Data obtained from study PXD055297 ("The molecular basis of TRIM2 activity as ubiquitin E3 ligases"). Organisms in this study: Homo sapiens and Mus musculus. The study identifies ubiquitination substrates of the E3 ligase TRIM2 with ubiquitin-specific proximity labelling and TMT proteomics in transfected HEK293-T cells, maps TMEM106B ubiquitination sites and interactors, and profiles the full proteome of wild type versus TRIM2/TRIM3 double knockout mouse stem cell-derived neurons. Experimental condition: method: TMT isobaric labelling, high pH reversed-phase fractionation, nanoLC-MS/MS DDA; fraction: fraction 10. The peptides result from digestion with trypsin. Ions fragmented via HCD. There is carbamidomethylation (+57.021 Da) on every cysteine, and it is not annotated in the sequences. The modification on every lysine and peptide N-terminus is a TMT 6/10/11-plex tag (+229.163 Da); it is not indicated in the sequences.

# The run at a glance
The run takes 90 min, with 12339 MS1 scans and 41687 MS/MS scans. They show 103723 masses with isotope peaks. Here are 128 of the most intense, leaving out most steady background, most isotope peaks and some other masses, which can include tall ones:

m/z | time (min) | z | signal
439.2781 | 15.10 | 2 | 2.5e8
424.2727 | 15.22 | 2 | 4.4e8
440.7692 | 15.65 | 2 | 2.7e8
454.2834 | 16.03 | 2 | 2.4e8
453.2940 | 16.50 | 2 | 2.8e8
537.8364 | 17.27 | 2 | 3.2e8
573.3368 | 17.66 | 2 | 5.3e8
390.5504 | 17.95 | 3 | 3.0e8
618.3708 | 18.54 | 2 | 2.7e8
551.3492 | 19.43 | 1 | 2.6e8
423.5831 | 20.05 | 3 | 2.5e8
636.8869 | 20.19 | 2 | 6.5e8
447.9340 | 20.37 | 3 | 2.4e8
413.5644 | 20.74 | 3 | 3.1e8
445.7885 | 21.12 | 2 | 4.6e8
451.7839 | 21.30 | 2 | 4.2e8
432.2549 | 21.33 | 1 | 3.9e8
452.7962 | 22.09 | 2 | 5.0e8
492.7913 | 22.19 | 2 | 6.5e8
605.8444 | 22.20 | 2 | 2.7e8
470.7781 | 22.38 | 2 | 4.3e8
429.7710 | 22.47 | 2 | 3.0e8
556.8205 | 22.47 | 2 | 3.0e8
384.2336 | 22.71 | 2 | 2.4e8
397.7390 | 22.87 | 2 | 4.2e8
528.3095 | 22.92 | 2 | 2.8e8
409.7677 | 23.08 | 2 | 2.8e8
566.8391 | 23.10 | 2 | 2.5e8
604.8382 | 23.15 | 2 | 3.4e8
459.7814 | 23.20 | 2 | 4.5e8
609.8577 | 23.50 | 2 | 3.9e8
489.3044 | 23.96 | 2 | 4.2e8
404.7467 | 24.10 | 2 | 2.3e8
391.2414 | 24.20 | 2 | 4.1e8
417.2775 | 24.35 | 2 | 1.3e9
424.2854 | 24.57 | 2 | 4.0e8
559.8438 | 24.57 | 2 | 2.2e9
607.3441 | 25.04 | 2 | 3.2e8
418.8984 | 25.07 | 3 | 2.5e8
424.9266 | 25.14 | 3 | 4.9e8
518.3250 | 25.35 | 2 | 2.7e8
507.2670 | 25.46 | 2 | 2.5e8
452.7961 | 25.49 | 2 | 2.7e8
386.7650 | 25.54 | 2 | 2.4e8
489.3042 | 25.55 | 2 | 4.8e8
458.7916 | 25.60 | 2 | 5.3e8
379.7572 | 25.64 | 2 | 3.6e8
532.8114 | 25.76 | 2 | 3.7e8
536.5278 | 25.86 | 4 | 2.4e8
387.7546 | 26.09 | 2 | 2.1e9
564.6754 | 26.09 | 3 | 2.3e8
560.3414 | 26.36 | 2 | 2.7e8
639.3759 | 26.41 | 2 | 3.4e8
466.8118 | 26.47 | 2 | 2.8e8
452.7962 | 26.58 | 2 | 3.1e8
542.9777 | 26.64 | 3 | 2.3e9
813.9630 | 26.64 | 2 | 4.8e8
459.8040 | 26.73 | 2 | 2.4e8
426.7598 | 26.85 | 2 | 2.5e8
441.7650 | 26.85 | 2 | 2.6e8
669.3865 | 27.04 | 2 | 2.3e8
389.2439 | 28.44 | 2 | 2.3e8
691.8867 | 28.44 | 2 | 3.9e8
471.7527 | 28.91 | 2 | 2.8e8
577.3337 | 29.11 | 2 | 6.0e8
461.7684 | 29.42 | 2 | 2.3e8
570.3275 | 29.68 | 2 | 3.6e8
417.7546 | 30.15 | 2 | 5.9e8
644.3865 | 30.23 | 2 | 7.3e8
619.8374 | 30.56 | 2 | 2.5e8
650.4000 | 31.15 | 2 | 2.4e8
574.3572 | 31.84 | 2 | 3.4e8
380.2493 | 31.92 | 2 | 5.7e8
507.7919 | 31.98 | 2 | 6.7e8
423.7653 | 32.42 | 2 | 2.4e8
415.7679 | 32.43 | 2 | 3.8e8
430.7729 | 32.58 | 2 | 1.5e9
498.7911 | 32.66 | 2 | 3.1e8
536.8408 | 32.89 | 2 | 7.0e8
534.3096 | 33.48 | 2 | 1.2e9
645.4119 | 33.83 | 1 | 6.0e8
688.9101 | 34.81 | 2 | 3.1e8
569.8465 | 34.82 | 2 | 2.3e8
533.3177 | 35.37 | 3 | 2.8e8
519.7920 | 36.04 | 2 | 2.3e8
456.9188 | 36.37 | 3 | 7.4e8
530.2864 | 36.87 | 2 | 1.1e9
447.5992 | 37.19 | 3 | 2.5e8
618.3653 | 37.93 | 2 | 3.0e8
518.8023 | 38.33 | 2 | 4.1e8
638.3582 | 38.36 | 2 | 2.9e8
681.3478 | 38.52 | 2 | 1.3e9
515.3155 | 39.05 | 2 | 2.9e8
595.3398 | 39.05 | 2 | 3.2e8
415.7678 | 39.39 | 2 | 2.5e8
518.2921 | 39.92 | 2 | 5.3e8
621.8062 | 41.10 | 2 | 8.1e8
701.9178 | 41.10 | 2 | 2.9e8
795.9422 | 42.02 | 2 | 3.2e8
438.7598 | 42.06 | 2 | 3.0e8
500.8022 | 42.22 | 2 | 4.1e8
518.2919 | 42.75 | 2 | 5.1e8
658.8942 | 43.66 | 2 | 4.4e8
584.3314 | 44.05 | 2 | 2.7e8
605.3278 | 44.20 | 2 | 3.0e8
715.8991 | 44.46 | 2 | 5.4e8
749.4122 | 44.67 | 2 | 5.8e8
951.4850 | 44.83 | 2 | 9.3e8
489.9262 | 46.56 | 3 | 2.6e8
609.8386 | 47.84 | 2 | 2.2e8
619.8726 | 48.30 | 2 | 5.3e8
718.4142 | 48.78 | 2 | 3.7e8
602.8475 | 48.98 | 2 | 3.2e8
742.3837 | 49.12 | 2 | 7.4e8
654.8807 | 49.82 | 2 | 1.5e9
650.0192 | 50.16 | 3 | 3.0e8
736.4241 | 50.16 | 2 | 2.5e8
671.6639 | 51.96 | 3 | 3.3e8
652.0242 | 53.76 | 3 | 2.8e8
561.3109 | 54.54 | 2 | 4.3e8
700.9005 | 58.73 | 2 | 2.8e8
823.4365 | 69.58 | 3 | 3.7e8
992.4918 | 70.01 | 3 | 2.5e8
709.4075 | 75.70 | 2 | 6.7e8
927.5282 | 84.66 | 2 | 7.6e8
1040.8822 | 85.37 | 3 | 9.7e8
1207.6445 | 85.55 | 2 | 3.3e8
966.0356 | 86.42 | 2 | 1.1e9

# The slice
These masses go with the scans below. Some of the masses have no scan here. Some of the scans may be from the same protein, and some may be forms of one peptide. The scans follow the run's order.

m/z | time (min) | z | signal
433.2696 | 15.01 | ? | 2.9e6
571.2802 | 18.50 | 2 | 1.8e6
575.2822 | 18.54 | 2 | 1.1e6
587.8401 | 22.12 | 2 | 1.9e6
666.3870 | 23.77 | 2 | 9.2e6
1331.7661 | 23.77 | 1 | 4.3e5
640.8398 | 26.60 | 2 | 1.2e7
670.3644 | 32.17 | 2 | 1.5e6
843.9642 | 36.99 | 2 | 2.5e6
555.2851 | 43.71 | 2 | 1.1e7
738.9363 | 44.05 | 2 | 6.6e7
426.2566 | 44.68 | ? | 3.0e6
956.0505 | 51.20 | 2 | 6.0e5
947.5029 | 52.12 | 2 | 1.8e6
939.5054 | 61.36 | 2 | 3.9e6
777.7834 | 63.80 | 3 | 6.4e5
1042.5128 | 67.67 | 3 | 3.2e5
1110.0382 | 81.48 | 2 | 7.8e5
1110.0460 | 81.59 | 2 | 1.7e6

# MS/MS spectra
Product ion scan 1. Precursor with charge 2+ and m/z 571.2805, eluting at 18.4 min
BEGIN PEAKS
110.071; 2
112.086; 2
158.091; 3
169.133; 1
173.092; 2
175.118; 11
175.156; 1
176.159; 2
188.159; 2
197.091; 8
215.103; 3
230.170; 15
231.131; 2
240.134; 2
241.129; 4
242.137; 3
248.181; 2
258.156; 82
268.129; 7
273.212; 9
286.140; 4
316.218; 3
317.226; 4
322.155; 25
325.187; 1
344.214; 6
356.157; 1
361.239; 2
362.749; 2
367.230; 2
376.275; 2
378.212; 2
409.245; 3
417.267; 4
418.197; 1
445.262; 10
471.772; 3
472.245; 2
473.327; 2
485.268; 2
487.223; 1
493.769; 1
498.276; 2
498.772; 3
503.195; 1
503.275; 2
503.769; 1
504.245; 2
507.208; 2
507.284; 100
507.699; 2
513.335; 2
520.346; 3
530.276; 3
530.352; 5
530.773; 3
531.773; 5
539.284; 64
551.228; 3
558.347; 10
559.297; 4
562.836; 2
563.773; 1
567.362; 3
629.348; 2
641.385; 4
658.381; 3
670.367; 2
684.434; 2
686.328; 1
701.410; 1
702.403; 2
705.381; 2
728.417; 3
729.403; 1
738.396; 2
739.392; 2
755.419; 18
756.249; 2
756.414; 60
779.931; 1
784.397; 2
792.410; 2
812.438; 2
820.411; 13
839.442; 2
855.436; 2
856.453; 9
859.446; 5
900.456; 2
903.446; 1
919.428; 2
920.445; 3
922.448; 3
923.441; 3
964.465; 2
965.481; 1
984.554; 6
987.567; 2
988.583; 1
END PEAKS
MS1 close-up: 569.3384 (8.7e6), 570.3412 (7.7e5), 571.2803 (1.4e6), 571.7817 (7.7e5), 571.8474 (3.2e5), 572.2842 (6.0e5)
Peak assignments: y1 +R at 175.118, y2 +M[+15.9949] at 322.155, b1 +N at 344.214, b2 +T at 445.262, b3 +L at 558.347, b4 +M[+15.9949] at 705.381, b5 +D at 820.411, y1-NH3 at 158.091, y2-CH4SO at 258.156, b4-CH4SO at 641.385, b5-CH4SO at 756.414, b6-CH4SO at 903.446, a1 at 316.218, a2 at 417.267, a3 at 530.352, a5 at 792.410, precursor-CH4SO++ at 539.284, imm R-NH3 at 112.086, intact tag at 230.170
Peptide candidates:
- NTLM[+15.9949]DM[+15.9949]R (confidence 90%)

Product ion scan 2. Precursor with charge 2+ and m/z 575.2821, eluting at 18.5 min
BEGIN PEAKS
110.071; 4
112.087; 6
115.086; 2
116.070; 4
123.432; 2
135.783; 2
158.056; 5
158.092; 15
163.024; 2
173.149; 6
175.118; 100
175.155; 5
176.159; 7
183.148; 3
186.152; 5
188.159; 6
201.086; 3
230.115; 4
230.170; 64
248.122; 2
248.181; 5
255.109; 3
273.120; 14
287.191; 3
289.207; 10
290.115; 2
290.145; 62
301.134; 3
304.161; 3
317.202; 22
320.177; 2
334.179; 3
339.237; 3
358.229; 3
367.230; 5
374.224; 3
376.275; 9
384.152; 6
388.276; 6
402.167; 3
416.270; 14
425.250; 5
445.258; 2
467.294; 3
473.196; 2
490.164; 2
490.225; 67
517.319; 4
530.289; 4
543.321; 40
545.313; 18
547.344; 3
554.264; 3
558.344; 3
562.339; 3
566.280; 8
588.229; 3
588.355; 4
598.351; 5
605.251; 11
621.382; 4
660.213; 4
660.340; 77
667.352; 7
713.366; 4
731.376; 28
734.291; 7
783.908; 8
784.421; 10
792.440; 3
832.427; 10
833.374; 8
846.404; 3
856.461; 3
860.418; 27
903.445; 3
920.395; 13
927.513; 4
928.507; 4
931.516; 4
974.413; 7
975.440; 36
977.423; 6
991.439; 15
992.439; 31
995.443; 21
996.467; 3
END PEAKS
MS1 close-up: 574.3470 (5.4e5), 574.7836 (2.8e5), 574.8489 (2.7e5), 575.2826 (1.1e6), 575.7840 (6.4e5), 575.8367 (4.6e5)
Peak assignments: y1 +R at 175.118, y2 +D at 290.145, y4 +AE at 490.225, y5 +D at 605.251, y6 +E at 734.291, b1 +S at 317.202, b2 +V at 416.270, b3 +E at 545.313, b4 +D at 660.340, b5 +A at 731.376, b6 +E at 860.418, b7 +D at 975.440, y1-NH3 at 158.092, y2-NH3 at 273.120, y4-NH3 at 473.196, y5-NH3 at 588.229, b5-H2O at 713.366, a1 at 289.207, a2 at 388.276, a3 at 517.319, a6 at 832.427, precursor-H2O++ at 566.280, int. AE at 201.086, imm R-NH3 at 112.087, intact tag at 230.170
Peptide candidates:
- SVEDAEDR (confidence 99%)

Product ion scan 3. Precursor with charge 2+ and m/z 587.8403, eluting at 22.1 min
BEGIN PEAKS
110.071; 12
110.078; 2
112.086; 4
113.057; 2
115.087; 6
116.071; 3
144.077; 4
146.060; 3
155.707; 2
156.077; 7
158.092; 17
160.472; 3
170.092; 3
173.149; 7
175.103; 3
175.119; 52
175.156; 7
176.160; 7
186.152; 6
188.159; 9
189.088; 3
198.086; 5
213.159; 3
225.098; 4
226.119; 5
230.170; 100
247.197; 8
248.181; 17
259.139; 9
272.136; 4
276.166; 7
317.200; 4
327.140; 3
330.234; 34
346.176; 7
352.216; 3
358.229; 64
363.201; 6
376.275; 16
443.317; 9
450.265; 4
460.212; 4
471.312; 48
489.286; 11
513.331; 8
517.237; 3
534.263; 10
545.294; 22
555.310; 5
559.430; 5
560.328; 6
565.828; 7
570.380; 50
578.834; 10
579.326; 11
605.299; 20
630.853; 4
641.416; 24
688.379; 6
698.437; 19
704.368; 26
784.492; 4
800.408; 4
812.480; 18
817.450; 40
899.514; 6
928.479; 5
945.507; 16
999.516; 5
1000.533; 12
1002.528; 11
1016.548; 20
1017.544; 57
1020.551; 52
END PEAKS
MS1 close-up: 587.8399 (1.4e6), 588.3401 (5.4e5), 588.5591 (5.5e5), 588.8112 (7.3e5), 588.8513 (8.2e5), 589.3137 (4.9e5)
Peak assignments: y1 +R at 175.119, y2 +T at 276.166, y3 +S at 363.201, y5 +GN at 534.263, y6 +A at 605.299, y7 +V at 704.368, y8 +L at 817.450, b1 +Q at 358.229, b2 +L at 471.312, b3 +V at 570.380, b4 +A at 641.416, b5 +G at 698.437, b6 +N at 812.480, b7 +S at 899.514, y1-NH3 at 158.092, y2-NH3 at 259.139, y3-NH3 at 346.176, y4-NH3 at 460.212, y5-NH3 at 517.237, a1 at 330.234, a2 at 443.317, a6 at 784.492, precursor-H2O++ at 578.834, precursor-NH3++ at 579.326, int. ST at 189.088, int. LV at 213.159, imm R-NH3 at 112.086, intact tag at 230.170
Peptide candidates:
- QLVAGNSTR (confidence 99%)

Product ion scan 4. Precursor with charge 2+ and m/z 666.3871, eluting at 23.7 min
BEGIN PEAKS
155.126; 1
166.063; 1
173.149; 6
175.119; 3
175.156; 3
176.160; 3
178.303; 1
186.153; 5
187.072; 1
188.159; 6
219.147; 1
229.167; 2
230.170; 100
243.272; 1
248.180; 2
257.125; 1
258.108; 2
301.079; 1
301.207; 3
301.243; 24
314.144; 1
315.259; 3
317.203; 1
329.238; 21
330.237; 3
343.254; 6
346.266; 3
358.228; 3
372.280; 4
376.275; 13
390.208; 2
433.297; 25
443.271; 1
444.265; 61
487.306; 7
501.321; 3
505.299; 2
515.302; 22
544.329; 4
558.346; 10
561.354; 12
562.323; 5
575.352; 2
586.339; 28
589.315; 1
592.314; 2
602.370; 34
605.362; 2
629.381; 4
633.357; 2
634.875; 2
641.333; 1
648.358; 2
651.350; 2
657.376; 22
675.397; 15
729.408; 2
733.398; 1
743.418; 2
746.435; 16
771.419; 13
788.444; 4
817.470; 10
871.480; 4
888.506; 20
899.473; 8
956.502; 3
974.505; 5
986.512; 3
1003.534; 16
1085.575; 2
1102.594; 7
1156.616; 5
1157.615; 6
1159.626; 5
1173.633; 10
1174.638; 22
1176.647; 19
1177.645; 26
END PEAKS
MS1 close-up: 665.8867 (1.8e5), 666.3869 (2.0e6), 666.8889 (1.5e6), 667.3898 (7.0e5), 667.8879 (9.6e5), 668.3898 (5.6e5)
Peak assignments: y1 +K at 376.275, y2 +G at 433.297, y3 +Q at 561.354, y4 +N at 675.397, y5 +A at 746.435, y6 +A at 817.470, y7 +A at 888.506, y8 +D at 1003.534, b1 +V at 329.238, b2 +D at 444.265, b3 +A at 515.302, b4 +A at 586.339, b5 +A at 657.376, b6 +N at 771.419, b7 +Q at 899.473, b8 +G at 956.502, y3-NH3 at 544.329, y5-NH3 at 729.408, y7-NH3 at 871.480, y8-NH3 at 986.512, a1 at 301.243, a3 at 487.306, a4 at 558.346, a5 at 629.381, int. DA at 187.072, int. AAN at 257.125, int. DAA at 258.108, int. ANQ at 314.144, intact tag at 230.170
Peptide candidates:
- VDAAANQGK (confidence 99%)

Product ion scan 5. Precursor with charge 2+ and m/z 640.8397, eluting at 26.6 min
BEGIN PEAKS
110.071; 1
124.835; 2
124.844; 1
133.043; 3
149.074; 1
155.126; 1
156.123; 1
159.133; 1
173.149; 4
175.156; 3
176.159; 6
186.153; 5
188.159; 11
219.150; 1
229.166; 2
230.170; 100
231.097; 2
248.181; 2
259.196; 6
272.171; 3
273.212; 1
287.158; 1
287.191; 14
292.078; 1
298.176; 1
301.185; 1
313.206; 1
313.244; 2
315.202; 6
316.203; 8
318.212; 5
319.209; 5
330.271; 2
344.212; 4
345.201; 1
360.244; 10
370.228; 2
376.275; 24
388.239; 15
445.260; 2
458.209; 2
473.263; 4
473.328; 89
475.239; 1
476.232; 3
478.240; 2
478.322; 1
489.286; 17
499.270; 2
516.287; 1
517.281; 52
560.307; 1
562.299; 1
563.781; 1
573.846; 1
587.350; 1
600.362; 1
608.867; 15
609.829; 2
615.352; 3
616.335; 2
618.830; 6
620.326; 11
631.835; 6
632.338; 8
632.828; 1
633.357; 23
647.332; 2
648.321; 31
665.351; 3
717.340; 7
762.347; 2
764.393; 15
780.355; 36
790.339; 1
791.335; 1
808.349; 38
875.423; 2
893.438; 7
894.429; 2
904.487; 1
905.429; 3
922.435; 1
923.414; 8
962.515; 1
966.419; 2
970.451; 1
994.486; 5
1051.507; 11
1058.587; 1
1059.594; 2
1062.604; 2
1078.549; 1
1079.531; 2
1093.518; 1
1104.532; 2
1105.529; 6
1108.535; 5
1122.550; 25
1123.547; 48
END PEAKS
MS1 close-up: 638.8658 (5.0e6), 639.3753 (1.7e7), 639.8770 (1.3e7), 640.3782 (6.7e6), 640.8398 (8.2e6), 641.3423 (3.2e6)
Peak assignments: y1 +K at 376.275, y2 +P at 473.328, y3 +C at 633.357, y4 +M at 764.393, y5 +E at 893.438, y6 +T at 994.486, b1 +G at 287.191, b2 +T at 388.239, b3 +E at 517.281, b4 +M at 648.321, b5 +C at 808.349, y3-NH3 at 616.335, y5-H2O at 875.423, b2-H2O at 370.228, b3-H2O at 499.270, b5-H2O at 790.339, a1 at 259.196, a2 at 360.244, a3 at 489.286, a4 at 620.326, a5 at 780.355, precursor-H2O++ at 631.835, int. TE at 231.097, int. MC at 292.078, imm C(cam) at 133.043, intact tag at 230.170, precursor-H2O++ isotope at 632.338, b5-H2O isotope at 791.335
Peptide candidates:
- GTEMCPK (confidence 99%)

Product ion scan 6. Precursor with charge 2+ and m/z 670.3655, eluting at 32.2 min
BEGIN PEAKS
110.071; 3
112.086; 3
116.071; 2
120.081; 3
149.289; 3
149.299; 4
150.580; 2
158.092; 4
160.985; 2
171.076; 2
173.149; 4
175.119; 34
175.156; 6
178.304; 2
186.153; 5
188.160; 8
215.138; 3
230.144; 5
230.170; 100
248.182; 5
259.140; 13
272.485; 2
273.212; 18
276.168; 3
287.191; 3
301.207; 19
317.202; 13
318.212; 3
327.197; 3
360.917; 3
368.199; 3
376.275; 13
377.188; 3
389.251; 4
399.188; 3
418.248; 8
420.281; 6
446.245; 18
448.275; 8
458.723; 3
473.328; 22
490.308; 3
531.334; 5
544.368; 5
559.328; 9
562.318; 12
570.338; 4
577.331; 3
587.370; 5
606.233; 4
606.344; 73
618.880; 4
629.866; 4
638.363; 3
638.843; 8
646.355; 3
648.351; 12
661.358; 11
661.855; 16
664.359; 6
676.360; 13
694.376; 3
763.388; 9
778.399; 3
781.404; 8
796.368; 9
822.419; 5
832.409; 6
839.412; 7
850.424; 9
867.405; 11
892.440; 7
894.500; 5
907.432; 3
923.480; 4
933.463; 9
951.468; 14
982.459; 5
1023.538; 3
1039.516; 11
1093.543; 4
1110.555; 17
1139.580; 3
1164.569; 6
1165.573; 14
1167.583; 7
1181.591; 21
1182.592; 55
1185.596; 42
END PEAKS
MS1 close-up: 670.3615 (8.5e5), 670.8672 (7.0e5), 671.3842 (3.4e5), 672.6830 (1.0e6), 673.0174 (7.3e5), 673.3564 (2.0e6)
Peak assignments: y1 +R at 175.119, y2 +T at 276.168, y3 +L at 389.251, y5 +ST at 577.331, y6 +S at 664.359, y7 +N at 778.399, y8 +N at 892.440, y9 +F at 1039.516, b1 +A at 301.207, b2 +F at 448.275, b3 +N at 562.318, b4 +N at 676.360, b5 +S at 763.388, b6 +S at 850.424, b7 +T at 951.468, y1-NH3 at 158.092, y2-NH3 at 259.140, y5-H2O at 559.328, y6-H2O at 646.355, b6-H2O at 832.409, b7-H2O at 933.463, a1 at 273.212, a2 at 420.281, a7 at 923.480, precursor-H2O++ at 661.358, precursor-NH3++ at 661.855, imm R-NH3 at 112.086, imm F at 120.081, intact tag at 230.170
Peptide candidates:
- AFNNSSTLTR (confidence 90%)

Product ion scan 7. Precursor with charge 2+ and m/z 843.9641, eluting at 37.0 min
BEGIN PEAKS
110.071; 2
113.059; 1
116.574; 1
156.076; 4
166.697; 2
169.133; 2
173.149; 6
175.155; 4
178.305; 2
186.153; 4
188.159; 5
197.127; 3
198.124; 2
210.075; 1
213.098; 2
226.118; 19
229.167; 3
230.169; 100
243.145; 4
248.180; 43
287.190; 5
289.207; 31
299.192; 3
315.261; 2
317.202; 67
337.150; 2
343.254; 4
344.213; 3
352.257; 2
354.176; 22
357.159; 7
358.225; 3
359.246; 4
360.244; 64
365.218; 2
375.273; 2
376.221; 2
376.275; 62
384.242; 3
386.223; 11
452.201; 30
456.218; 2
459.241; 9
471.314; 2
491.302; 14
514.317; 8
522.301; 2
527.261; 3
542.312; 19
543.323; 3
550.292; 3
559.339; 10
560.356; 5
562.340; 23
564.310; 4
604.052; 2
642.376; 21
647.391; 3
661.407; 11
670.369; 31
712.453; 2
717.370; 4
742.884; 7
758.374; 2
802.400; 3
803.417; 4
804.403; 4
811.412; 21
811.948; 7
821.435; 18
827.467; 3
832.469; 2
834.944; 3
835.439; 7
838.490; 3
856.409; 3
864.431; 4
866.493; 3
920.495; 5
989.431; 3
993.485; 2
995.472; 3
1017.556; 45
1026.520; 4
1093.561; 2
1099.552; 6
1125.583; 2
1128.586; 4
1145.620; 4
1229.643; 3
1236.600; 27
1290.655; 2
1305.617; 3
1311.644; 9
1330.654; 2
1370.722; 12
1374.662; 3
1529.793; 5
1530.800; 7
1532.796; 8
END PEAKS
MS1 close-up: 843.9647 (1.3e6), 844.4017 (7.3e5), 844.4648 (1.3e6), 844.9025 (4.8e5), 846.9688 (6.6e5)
Peak assignments: y1 +K at 376.275, y2 +D at 491.302, y3 +A at 562.340, y4 +V at 661.407, y5 +C at 821.435, y6 +V at 920.495, y7 +P at 1017.556, y8 +Q at 1145.620, y10 +PQ at 1370.722, b1 +S at 317.202, b3 +PQ at 542.312, b4 +Q at 670.369, b6 +PV at 866.493, b7 +C at 1026.520, b8 +V at 1125.583, b10 +AD at 1311.644, y1-NH3 at 359.246, y5-H2O at 803.417, y5-NH3 at 804.403, y8-NH3 at 1128.586, y8-H2O++ at 564.310, a1 at 289.207, a3 at 514.317, a4 at 642.376, a6 at 838.490, int. PV-CO at 169.133, int. PV at 197.127, int. PQ-CO at 198.124, int. PQ at 226.118, int. PQQ at 354.176, int. PVC at 357.159, int. PVCVA at 527.261, intact tag at 230.169
Peptide candidates:
- SPQQPVCVADK (confidence 99%)

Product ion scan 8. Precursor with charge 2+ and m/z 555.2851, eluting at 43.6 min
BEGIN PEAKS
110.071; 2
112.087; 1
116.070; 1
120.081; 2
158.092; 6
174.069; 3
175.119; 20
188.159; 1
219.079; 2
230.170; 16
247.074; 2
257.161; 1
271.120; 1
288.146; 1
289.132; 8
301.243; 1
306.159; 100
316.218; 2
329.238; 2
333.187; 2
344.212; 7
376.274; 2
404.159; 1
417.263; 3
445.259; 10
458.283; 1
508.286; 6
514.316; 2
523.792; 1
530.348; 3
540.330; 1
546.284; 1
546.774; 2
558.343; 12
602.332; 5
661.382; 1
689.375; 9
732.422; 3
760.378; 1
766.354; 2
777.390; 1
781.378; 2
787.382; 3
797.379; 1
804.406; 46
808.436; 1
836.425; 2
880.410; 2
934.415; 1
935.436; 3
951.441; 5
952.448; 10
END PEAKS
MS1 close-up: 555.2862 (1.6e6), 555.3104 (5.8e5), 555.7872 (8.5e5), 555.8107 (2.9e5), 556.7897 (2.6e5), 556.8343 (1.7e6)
Relative to scan 1, this peptide measures about 31.99 Da lighter. Shared peaks include that scan's b1, b2, b3 and y1.
Peak assignments: y1 +R at 175.119, y2 +M at 306.159, y6 at 766.354, b1 +N at 344.212, b2 +T at 445.259, b3 +L at 558.343, b4 +M at 689.375, b5 +D at 804.406, y1-NH3 at 158.092, y2-H2O at 288.146, y2-NH3 at 289.132, y3-NH3 at 404.159, b3-H2O at 540.330, b5-NH3 at 787.382, a1 at 316.218, a2 at 417.263, a3 at 530.348, precursor-H2O++ at 546.284, precursor-NH3++ at 546.774, int. MD-CO at 219.079, int. MD at 247.074, imm R-NH3 at 112.087, intact tag at 230.170
Peptide candidates:
- NTLMDMR (confidence 99%)

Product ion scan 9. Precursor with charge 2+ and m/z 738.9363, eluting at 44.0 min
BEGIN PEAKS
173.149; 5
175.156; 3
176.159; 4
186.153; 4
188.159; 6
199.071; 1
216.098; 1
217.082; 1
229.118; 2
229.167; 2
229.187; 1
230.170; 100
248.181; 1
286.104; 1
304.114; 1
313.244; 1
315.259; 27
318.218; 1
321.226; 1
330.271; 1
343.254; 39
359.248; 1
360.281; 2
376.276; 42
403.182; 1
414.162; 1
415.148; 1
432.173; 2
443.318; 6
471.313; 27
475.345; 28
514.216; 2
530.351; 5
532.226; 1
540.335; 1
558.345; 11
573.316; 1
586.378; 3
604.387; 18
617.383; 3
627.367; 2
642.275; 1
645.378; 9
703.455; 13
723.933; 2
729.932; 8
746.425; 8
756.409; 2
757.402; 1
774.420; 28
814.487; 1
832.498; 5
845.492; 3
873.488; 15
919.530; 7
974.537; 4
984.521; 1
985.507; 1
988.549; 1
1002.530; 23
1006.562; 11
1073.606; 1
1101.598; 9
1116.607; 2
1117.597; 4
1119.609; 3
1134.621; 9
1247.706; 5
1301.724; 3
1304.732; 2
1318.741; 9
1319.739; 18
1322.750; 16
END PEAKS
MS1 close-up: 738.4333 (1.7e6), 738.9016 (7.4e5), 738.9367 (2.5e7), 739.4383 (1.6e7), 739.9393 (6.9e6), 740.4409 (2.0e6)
Peak assignments: y1 +K at 376.276, y2 +V at 475.345, y3 +E at 604.387, y4 +V at 703.455, y5 +E at 832.498, y6 +S at 919.530, y7 +S at 1006.562, y8 +Q at 1134.621, b1 +L at 343.254, b2 +Q at 471.313, b3 +S at 558.345, b4 +S at 645.378, b5 +E at 774.420, b6 +V at 873.488, b7 +E at 1002.530, b8 +V at 1101.598, y1-NH3 at 359.248, y3-H2O at 586.378, y5-H2O at 814.487, y7-H2O at 988.549, y8-H2O at 1116.607, y8-NH3 at 1117.597, b3-H2O at 540.335, b4-H2O at 627.367, b5-H2O at 756.409, b7-H2O at 984.521, b7-NH3 at 985.507, a1 at 315.259, a2 at 443.318, a3 at 530.351, a4 at 617.383, a5 at 746.425, a6 at 845.492, a7 at 974.537, a8 at 1073.606, precursor-H2O++ at 729.932, int. SE-H2O at 199.071, int. QS at 216.098, int. SE at 217.082, int. EV at 229.118, int. SSE-H2O at 286.104, int. SSE at 304.114, int. SSEV at 403.182, int. QSSE at 432.173, intact tag at 230.170
Peptide candidates:
- LQSSEVEVK (confidence 99%)

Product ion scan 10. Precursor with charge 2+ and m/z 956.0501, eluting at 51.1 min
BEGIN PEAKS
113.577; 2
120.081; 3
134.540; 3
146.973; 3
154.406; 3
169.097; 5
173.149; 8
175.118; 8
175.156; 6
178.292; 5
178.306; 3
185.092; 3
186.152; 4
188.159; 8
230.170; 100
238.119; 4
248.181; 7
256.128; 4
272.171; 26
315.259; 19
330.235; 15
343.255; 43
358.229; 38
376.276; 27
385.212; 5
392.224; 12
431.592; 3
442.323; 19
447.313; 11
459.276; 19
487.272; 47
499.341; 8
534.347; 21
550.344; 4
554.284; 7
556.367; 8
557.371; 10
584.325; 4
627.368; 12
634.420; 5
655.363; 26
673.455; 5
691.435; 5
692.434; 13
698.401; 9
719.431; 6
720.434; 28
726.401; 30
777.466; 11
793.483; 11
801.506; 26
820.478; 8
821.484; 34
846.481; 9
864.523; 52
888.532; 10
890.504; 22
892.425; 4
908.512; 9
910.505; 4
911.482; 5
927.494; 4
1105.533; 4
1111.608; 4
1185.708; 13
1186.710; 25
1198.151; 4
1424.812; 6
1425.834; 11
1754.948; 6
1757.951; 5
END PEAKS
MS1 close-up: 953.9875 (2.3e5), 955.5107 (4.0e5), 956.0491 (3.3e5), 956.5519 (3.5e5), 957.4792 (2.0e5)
Peak assignments: y1 +K at 376.276, y2 +A at 447.313, y3 +S at 534.347, y6 +PAV at 801.506, y7 +S at 888.532, y10 +PSL at 1185.708, b1 +Q at 358.229, b2 +E at 487.272, b3 +P at 584.325, b4 +A at 655.363, b5 +A at 726.401, a1 at 330.235, a2 at 459.276, a4 at 627.368, a5 at 698.401, int. APS-H2O at 238.119, int. APS at 256.128, int. PSLS at 385.212, intact tag at 230.170
Peptide candidates:
- QEPAAPSLSPAVSAK (confidence 99%)

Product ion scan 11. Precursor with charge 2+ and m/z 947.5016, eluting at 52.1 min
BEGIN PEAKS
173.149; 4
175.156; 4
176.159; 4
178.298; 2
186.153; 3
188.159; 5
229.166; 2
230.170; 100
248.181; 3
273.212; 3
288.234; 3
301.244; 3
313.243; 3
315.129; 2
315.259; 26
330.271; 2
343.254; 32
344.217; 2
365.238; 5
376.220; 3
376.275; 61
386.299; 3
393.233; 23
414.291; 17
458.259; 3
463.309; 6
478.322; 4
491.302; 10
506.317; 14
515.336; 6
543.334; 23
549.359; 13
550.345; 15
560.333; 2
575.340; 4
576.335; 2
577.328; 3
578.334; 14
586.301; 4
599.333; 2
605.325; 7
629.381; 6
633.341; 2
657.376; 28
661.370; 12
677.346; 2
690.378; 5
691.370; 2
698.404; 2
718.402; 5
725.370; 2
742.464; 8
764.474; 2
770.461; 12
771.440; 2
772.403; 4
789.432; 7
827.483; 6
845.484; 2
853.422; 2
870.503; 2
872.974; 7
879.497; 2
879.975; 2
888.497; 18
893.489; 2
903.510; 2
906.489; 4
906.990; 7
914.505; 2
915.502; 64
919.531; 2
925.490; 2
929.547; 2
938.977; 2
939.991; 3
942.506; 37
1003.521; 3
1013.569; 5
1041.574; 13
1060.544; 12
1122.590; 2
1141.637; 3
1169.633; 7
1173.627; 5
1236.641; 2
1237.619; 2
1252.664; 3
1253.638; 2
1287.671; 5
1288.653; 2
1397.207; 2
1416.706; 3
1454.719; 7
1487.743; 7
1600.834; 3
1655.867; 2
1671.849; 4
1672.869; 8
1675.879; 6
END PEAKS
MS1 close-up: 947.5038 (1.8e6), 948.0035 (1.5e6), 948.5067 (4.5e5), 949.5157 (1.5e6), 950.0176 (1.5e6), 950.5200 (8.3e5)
Peak assignments: y1 +K at 376.275, y2 +D at 491.302, y3 +S at 578.334, y4 +M[+15.9949] at 725.370, y5 +Q at 853.422, y9 at 1237.619, b1 +I at 343.254, b2 +A at 414.291, b3 +E at 543.334, b4 +N at 657.376, b5 +L at 770.461, b6 +G at 827.483, b7 +D at 942.506, b8 +V at 1041.574, b9 +Q at 1169.633, y4-CH4SO at 661.370, y5-CH4SO at 789.432, y6-CH4SO at 888.497, y7-CH4SO at 1003.521, y8-CH4SO at 1060.544, y9-CH4SO at 1173.627, y10-CH4SO at 1287.671, y11-CH4SO at 1416.706, y12-CH4SO at 1487.743, b7-NH3 at 925.490, b10-CH4SO at 1252.664, a1 at 315.259, a2 at 386.299, a3 at 515.336, a4 at 629.381, a5 at 742.464, a9 at 1141.637, precursor-CH4SO++ at 915.502, int. AEN at 315.129, intact tag at 230.170
Peptide candidates:
- IAENLGDVQM[+15.9949]SDK (confidence 99%)

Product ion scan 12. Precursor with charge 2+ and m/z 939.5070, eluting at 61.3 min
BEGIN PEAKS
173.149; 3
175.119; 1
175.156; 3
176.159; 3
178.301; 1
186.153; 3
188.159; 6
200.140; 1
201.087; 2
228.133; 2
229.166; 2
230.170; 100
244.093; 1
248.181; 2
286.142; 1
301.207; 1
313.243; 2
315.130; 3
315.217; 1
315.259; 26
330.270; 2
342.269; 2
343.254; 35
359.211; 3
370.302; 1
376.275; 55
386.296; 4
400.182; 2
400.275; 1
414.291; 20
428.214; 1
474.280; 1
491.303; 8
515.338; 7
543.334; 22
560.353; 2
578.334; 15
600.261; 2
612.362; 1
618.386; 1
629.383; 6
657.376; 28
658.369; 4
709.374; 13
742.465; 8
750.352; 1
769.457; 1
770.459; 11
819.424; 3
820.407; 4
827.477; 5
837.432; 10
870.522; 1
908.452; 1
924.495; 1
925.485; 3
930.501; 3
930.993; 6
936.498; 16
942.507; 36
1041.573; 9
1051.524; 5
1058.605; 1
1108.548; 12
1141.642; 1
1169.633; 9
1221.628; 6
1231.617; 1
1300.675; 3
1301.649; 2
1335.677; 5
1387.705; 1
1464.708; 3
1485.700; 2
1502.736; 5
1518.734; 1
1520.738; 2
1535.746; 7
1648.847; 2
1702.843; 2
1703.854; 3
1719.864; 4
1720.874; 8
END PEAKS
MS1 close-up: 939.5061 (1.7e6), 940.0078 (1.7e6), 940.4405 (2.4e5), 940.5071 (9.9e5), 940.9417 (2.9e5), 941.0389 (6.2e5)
Relative to scan 11, the neutral mass is about 15.99 Da lighter. The peaks in common include scan 11's b5, b6, b7, b8, b9, y1, y2 and y3. Moved by the same mass: scan 11's y4 to 709.374, y5 to 837.432, y9 to 1221.628.
Peak assignments: y1 +K at 376.275, y2 +D at 491.303, y3 +S at 578.334, y4 +M at 709.374, y5 +Q at 837.432, y6 +V at 936.498, y7 +D at 1051.524, y8 +G at 1108.548, y9 +L at 1221.628, y10 +N at 1335.677, y11 +E at 1464.708, y12 +A at 1535.746, b1 +I at 343.254, b2 +A at 414.291, b3 +E at 543.334, b4 +N at 657.376, b5 +L at 770.459, b6 +G at 827.477, b7 +D at 942.507, b8 +V at 1041.573, b9 +Q at 1169.633, b10 +M at 1300.675, b11 +S at 1387.705, b12 +D at 1502.736, y2-NH3 at 474.280, y5-H2O at 819.424, y5-NH3 at 820.407, y12-NH3 at 1518.734, b7-H2O at 924.495, b7-NH3 at 925.485, b12-NH3 at 1485.700, a1 at 315.259, a2 at 386.296, a3 at 515.338, a4 at 629.383, a5 at 742.465, a9 at 1141.642, precursor-H2O++ at 930.501, precursor-NH3++ at 930.993, int. NL-CO at 200.140, int. AE at 201.087, int. NL at 228.133, int. EN at 244.093, int. LGD at 286.142, int. AEN at 315.130, int. NLGD at 400.182, int. AENL at 428.214, intact tag at 230.170
Peptide candidates:
- IAENLGDVQMSDK (confidence 99%)

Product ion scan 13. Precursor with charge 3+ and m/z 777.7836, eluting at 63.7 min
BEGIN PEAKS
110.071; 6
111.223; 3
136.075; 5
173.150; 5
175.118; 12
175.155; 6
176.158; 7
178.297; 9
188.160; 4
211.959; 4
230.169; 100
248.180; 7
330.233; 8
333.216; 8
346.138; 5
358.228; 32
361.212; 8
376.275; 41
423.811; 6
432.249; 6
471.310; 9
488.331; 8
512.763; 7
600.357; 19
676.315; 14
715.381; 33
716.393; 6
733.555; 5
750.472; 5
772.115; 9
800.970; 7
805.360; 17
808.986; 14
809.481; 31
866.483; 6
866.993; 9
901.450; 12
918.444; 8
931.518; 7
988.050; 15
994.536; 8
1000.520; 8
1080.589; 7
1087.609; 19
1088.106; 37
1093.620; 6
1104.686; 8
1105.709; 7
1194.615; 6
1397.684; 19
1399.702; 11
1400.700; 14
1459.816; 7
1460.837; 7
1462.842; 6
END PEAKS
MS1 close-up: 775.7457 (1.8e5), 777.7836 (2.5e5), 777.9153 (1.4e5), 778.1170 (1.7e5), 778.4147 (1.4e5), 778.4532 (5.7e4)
Peak assignments: y1 +K at 376.275, y3++ +LK at 423.811, y4++ +E at 488.331, y5 +E at 1104.686, y10++ at 808.986, y11++ +N[+0.9840] at 866.483, b1 +Q at 358.228, b2 +L at 471.310, b3 +E at 600.357, b4 +N[+0.9840] at 715.381, b6 +GE at 901.450, b7 +V at 1000.520, a1 at 330.233, precursor-NH3+++ at 772.115, intact tag at 230.169
Peptide candidates:
- QLEN[+0.9840]GEVNIEELKK (confidence 99%)

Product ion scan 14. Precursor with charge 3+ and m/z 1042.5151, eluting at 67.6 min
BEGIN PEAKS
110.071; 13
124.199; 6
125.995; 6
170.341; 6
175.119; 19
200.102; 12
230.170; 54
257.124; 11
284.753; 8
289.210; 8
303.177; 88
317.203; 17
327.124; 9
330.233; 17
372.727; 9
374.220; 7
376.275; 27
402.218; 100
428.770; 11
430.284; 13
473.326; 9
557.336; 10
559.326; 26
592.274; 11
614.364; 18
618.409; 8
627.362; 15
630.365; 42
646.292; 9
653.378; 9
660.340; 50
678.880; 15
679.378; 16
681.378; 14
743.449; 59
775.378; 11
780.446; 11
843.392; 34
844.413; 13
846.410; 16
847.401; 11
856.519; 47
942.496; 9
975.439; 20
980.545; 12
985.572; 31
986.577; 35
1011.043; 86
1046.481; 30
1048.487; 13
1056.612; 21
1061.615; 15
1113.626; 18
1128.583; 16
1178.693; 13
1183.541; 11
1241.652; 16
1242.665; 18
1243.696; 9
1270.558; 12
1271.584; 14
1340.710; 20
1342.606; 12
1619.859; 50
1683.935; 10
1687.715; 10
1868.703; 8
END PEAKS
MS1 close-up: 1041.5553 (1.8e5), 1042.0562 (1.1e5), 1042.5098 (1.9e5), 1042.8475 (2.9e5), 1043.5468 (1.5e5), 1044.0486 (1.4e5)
Peak assignments: y1 +R at 175.119, y5 at 660.340, y6 +N[+0.9840] at 775.378, y7 +A at 846.410, y8 +E at 975.439, y9 +A at 1046.481, y10 +H at 1183.541, y10++ at 592.274, y11 +S at 1270.558, b1 +S at 317.203, b2 +I at 430.284, b3 +E at 559.326, b4 +A at 630.365, b5 +L at 743.449, b6 +L at 856.519, b7 +E at 985.572, b8 +A at 1056.612, b9 +G at 1113.626, a1 at 289.210, int. AGQ at 257.124, imm H at 110.071, intact tag at 230.170, b7 isotope at 986.577
Peptide candidates:
- SIEALLEAGQAQDTQASHAEAN[+0.9840]QQQTR (confidence 95%)

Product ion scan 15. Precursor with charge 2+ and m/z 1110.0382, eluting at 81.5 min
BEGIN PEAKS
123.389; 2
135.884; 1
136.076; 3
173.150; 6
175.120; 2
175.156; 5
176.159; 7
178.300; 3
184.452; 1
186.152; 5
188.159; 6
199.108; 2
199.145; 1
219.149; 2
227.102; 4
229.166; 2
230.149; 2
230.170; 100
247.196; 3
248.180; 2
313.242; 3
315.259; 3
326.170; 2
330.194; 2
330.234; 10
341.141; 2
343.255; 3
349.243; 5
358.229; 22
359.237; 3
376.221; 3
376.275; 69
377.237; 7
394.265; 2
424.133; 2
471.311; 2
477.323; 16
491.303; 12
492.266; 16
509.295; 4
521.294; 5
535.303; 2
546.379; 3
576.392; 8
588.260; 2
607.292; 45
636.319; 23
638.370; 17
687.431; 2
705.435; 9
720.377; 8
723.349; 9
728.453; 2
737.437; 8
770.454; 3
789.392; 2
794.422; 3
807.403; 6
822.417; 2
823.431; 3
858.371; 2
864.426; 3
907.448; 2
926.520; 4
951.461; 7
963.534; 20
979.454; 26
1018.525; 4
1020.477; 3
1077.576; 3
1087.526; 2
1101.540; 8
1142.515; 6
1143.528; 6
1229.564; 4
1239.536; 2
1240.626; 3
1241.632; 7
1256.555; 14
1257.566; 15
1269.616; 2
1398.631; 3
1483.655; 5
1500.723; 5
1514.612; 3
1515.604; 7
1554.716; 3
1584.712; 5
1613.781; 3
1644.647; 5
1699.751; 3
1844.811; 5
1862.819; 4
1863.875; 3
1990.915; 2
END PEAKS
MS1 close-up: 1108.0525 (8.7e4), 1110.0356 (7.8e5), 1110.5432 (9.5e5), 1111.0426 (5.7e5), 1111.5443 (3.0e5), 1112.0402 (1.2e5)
Peak assignments: y1 +K at 376.275, y2 +D at 491.303, y3 +F at 638.370, y4 +V at 737.437, y6 +PE at 963.534, y7 +N at 1077.576, y8 +Y at 1240.626, b1 +F at 377.237, b2 +D at 492.266, b3 +D at 607.292, b4 +L at 720.377, b5 +S at 807.403, b6 +G at 864.426, b7 +D at 979.454, b8 +Y at 1142.515, b9 +N at 1256.555, b5-H2O at 789.392, b9-NH3 at 1239.536, a1 at 349.243, a7 at 951.461, precursor-NH3++ at 1101.540, int. PEV at 326.170, imm Y at 136.076, intact tag at 230.170, b8 isotope at 1143.528, b9 isotope at 1257.566
Peptide candidates:
- FDDLSGDYNPEVFDK (confidence 90%)

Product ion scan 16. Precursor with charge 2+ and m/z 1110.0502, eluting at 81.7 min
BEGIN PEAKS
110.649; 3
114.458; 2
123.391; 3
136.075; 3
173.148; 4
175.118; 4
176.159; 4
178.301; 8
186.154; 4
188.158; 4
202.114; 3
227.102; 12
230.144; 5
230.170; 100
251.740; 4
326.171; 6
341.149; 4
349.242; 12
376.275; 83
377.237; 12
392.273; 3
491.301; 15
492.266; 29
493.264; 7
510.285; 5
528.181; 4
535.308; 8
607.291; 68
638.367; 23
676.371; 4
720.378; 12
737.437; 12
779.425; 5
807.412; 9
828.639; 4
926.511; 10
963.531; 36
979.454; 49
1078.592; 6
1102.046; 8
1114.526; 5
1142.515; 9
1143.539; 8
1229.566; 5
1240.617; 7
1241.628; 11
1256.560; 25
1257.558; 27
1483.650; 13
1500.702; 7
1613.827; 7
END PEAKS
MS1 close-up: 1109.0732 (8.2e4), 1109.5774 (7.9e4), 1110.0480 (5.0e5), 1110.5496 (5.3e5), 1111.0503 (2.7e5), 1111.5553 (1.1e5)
The same precursor as scan 15 and at about the same time. The peaks in common include scan 15's b7, b8, b9, y1, y2, y3, y4 and y6.
Peak assignments: y1 +K at 376.275, y2 +D at 491.301, y3 +F at 638.367, y4 +V at 737.437, y6 +PE at 963.531, b1 +F at 377.237, b2 +D at 492.266, b3 +D at 607.291, b4 +L at 720.378, b5 +S at 807.412, b7 +GD at 979.454, b8 +Y at 1142.515, b9 +N at 1256.560, a1 at 349.242, a8 at 1114.526, int. PE at 227.102, int. PEV at 326.171, imm Y at 136.075, intact tag at 230.170, b9 isotope at 1257.558
Peptide candidates:
- FDDLSGDYNPEVFDK (confidence 99%)

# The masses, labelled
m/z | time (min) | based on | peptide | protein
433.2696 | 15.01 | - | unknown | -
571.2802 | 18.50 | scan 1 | NTLM[+15.9949]DM[+15.9949]R | Prpf6
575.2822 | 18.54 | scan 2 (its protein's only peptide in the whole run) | SVEDAEDR | Sppl2a (rests on one peptide)
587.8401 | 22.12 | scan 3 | QLVAGNSTR | Rrp36
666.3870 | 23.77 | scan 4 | VDAAANQGK | Rrbp1
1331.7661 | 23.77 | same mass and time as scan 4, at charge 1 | VDAAANQGK | Rrbp1
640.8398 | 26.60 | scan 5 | GTEMCPK | Prpf6
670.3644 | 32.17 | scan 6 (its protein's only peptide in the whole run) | AFNNSSTLTR | Zfp11 (rests on one peptide)
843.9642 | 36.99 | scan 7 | SPQQPVCVADK | Rrp36
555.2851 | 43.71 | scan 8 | NTLMDMR | Prpf6
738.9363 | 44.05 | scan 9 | LQSSEVEVK | Rrbp1
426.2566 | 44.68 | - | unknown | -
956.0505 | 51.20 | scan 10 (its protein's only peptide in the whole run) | QEPAAPSLSPAVSAK | Tcf7l1 (rests on one peptide)
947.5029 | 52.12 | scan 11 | IAENLGDVQM[+15.9949]SDK | Clpb
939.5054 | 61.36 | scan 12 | IAENLGDVQMSDK | Clpb
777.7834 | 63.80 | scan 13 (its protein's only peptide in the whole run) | QLEN[+0.9840]GEVNIEELKK | Pde1b (rests on one peptide)
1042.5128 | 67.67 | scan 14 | SIEALLEAGQAQDTQASHAEAN[+0.9840]QQQTR | Rrbp1
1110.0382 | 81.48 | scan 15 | FDDLSGDYNPEVFDK | Rrp36
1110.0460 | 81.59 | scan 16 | FDDLSGDYNPEVFDK | Rrp36

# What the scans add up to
- Scans 1, 5 and 8: 2 peptides of Pre-mRNA-processing factor 6 (Prpf6, Q91YR7). These scans cover residues 248-254 and 335-341 of its 941 residues.
- Scans 3, 7, 15 and 16: 3 peptides of Ribosomal RNA processing protein 36 homolog (Rrp36, Q3UFY0). These scans cover residues 55-63, 66-76 and 107-121 of its 244 residues.
- Scans 4, 9 and 14: 3 peptides of Ribosome-binding protein 1 (Rrbp1, Q99PL5). These scans cover residues 793-801, 1125-1133 and 1162-1188 of its 1605 residues.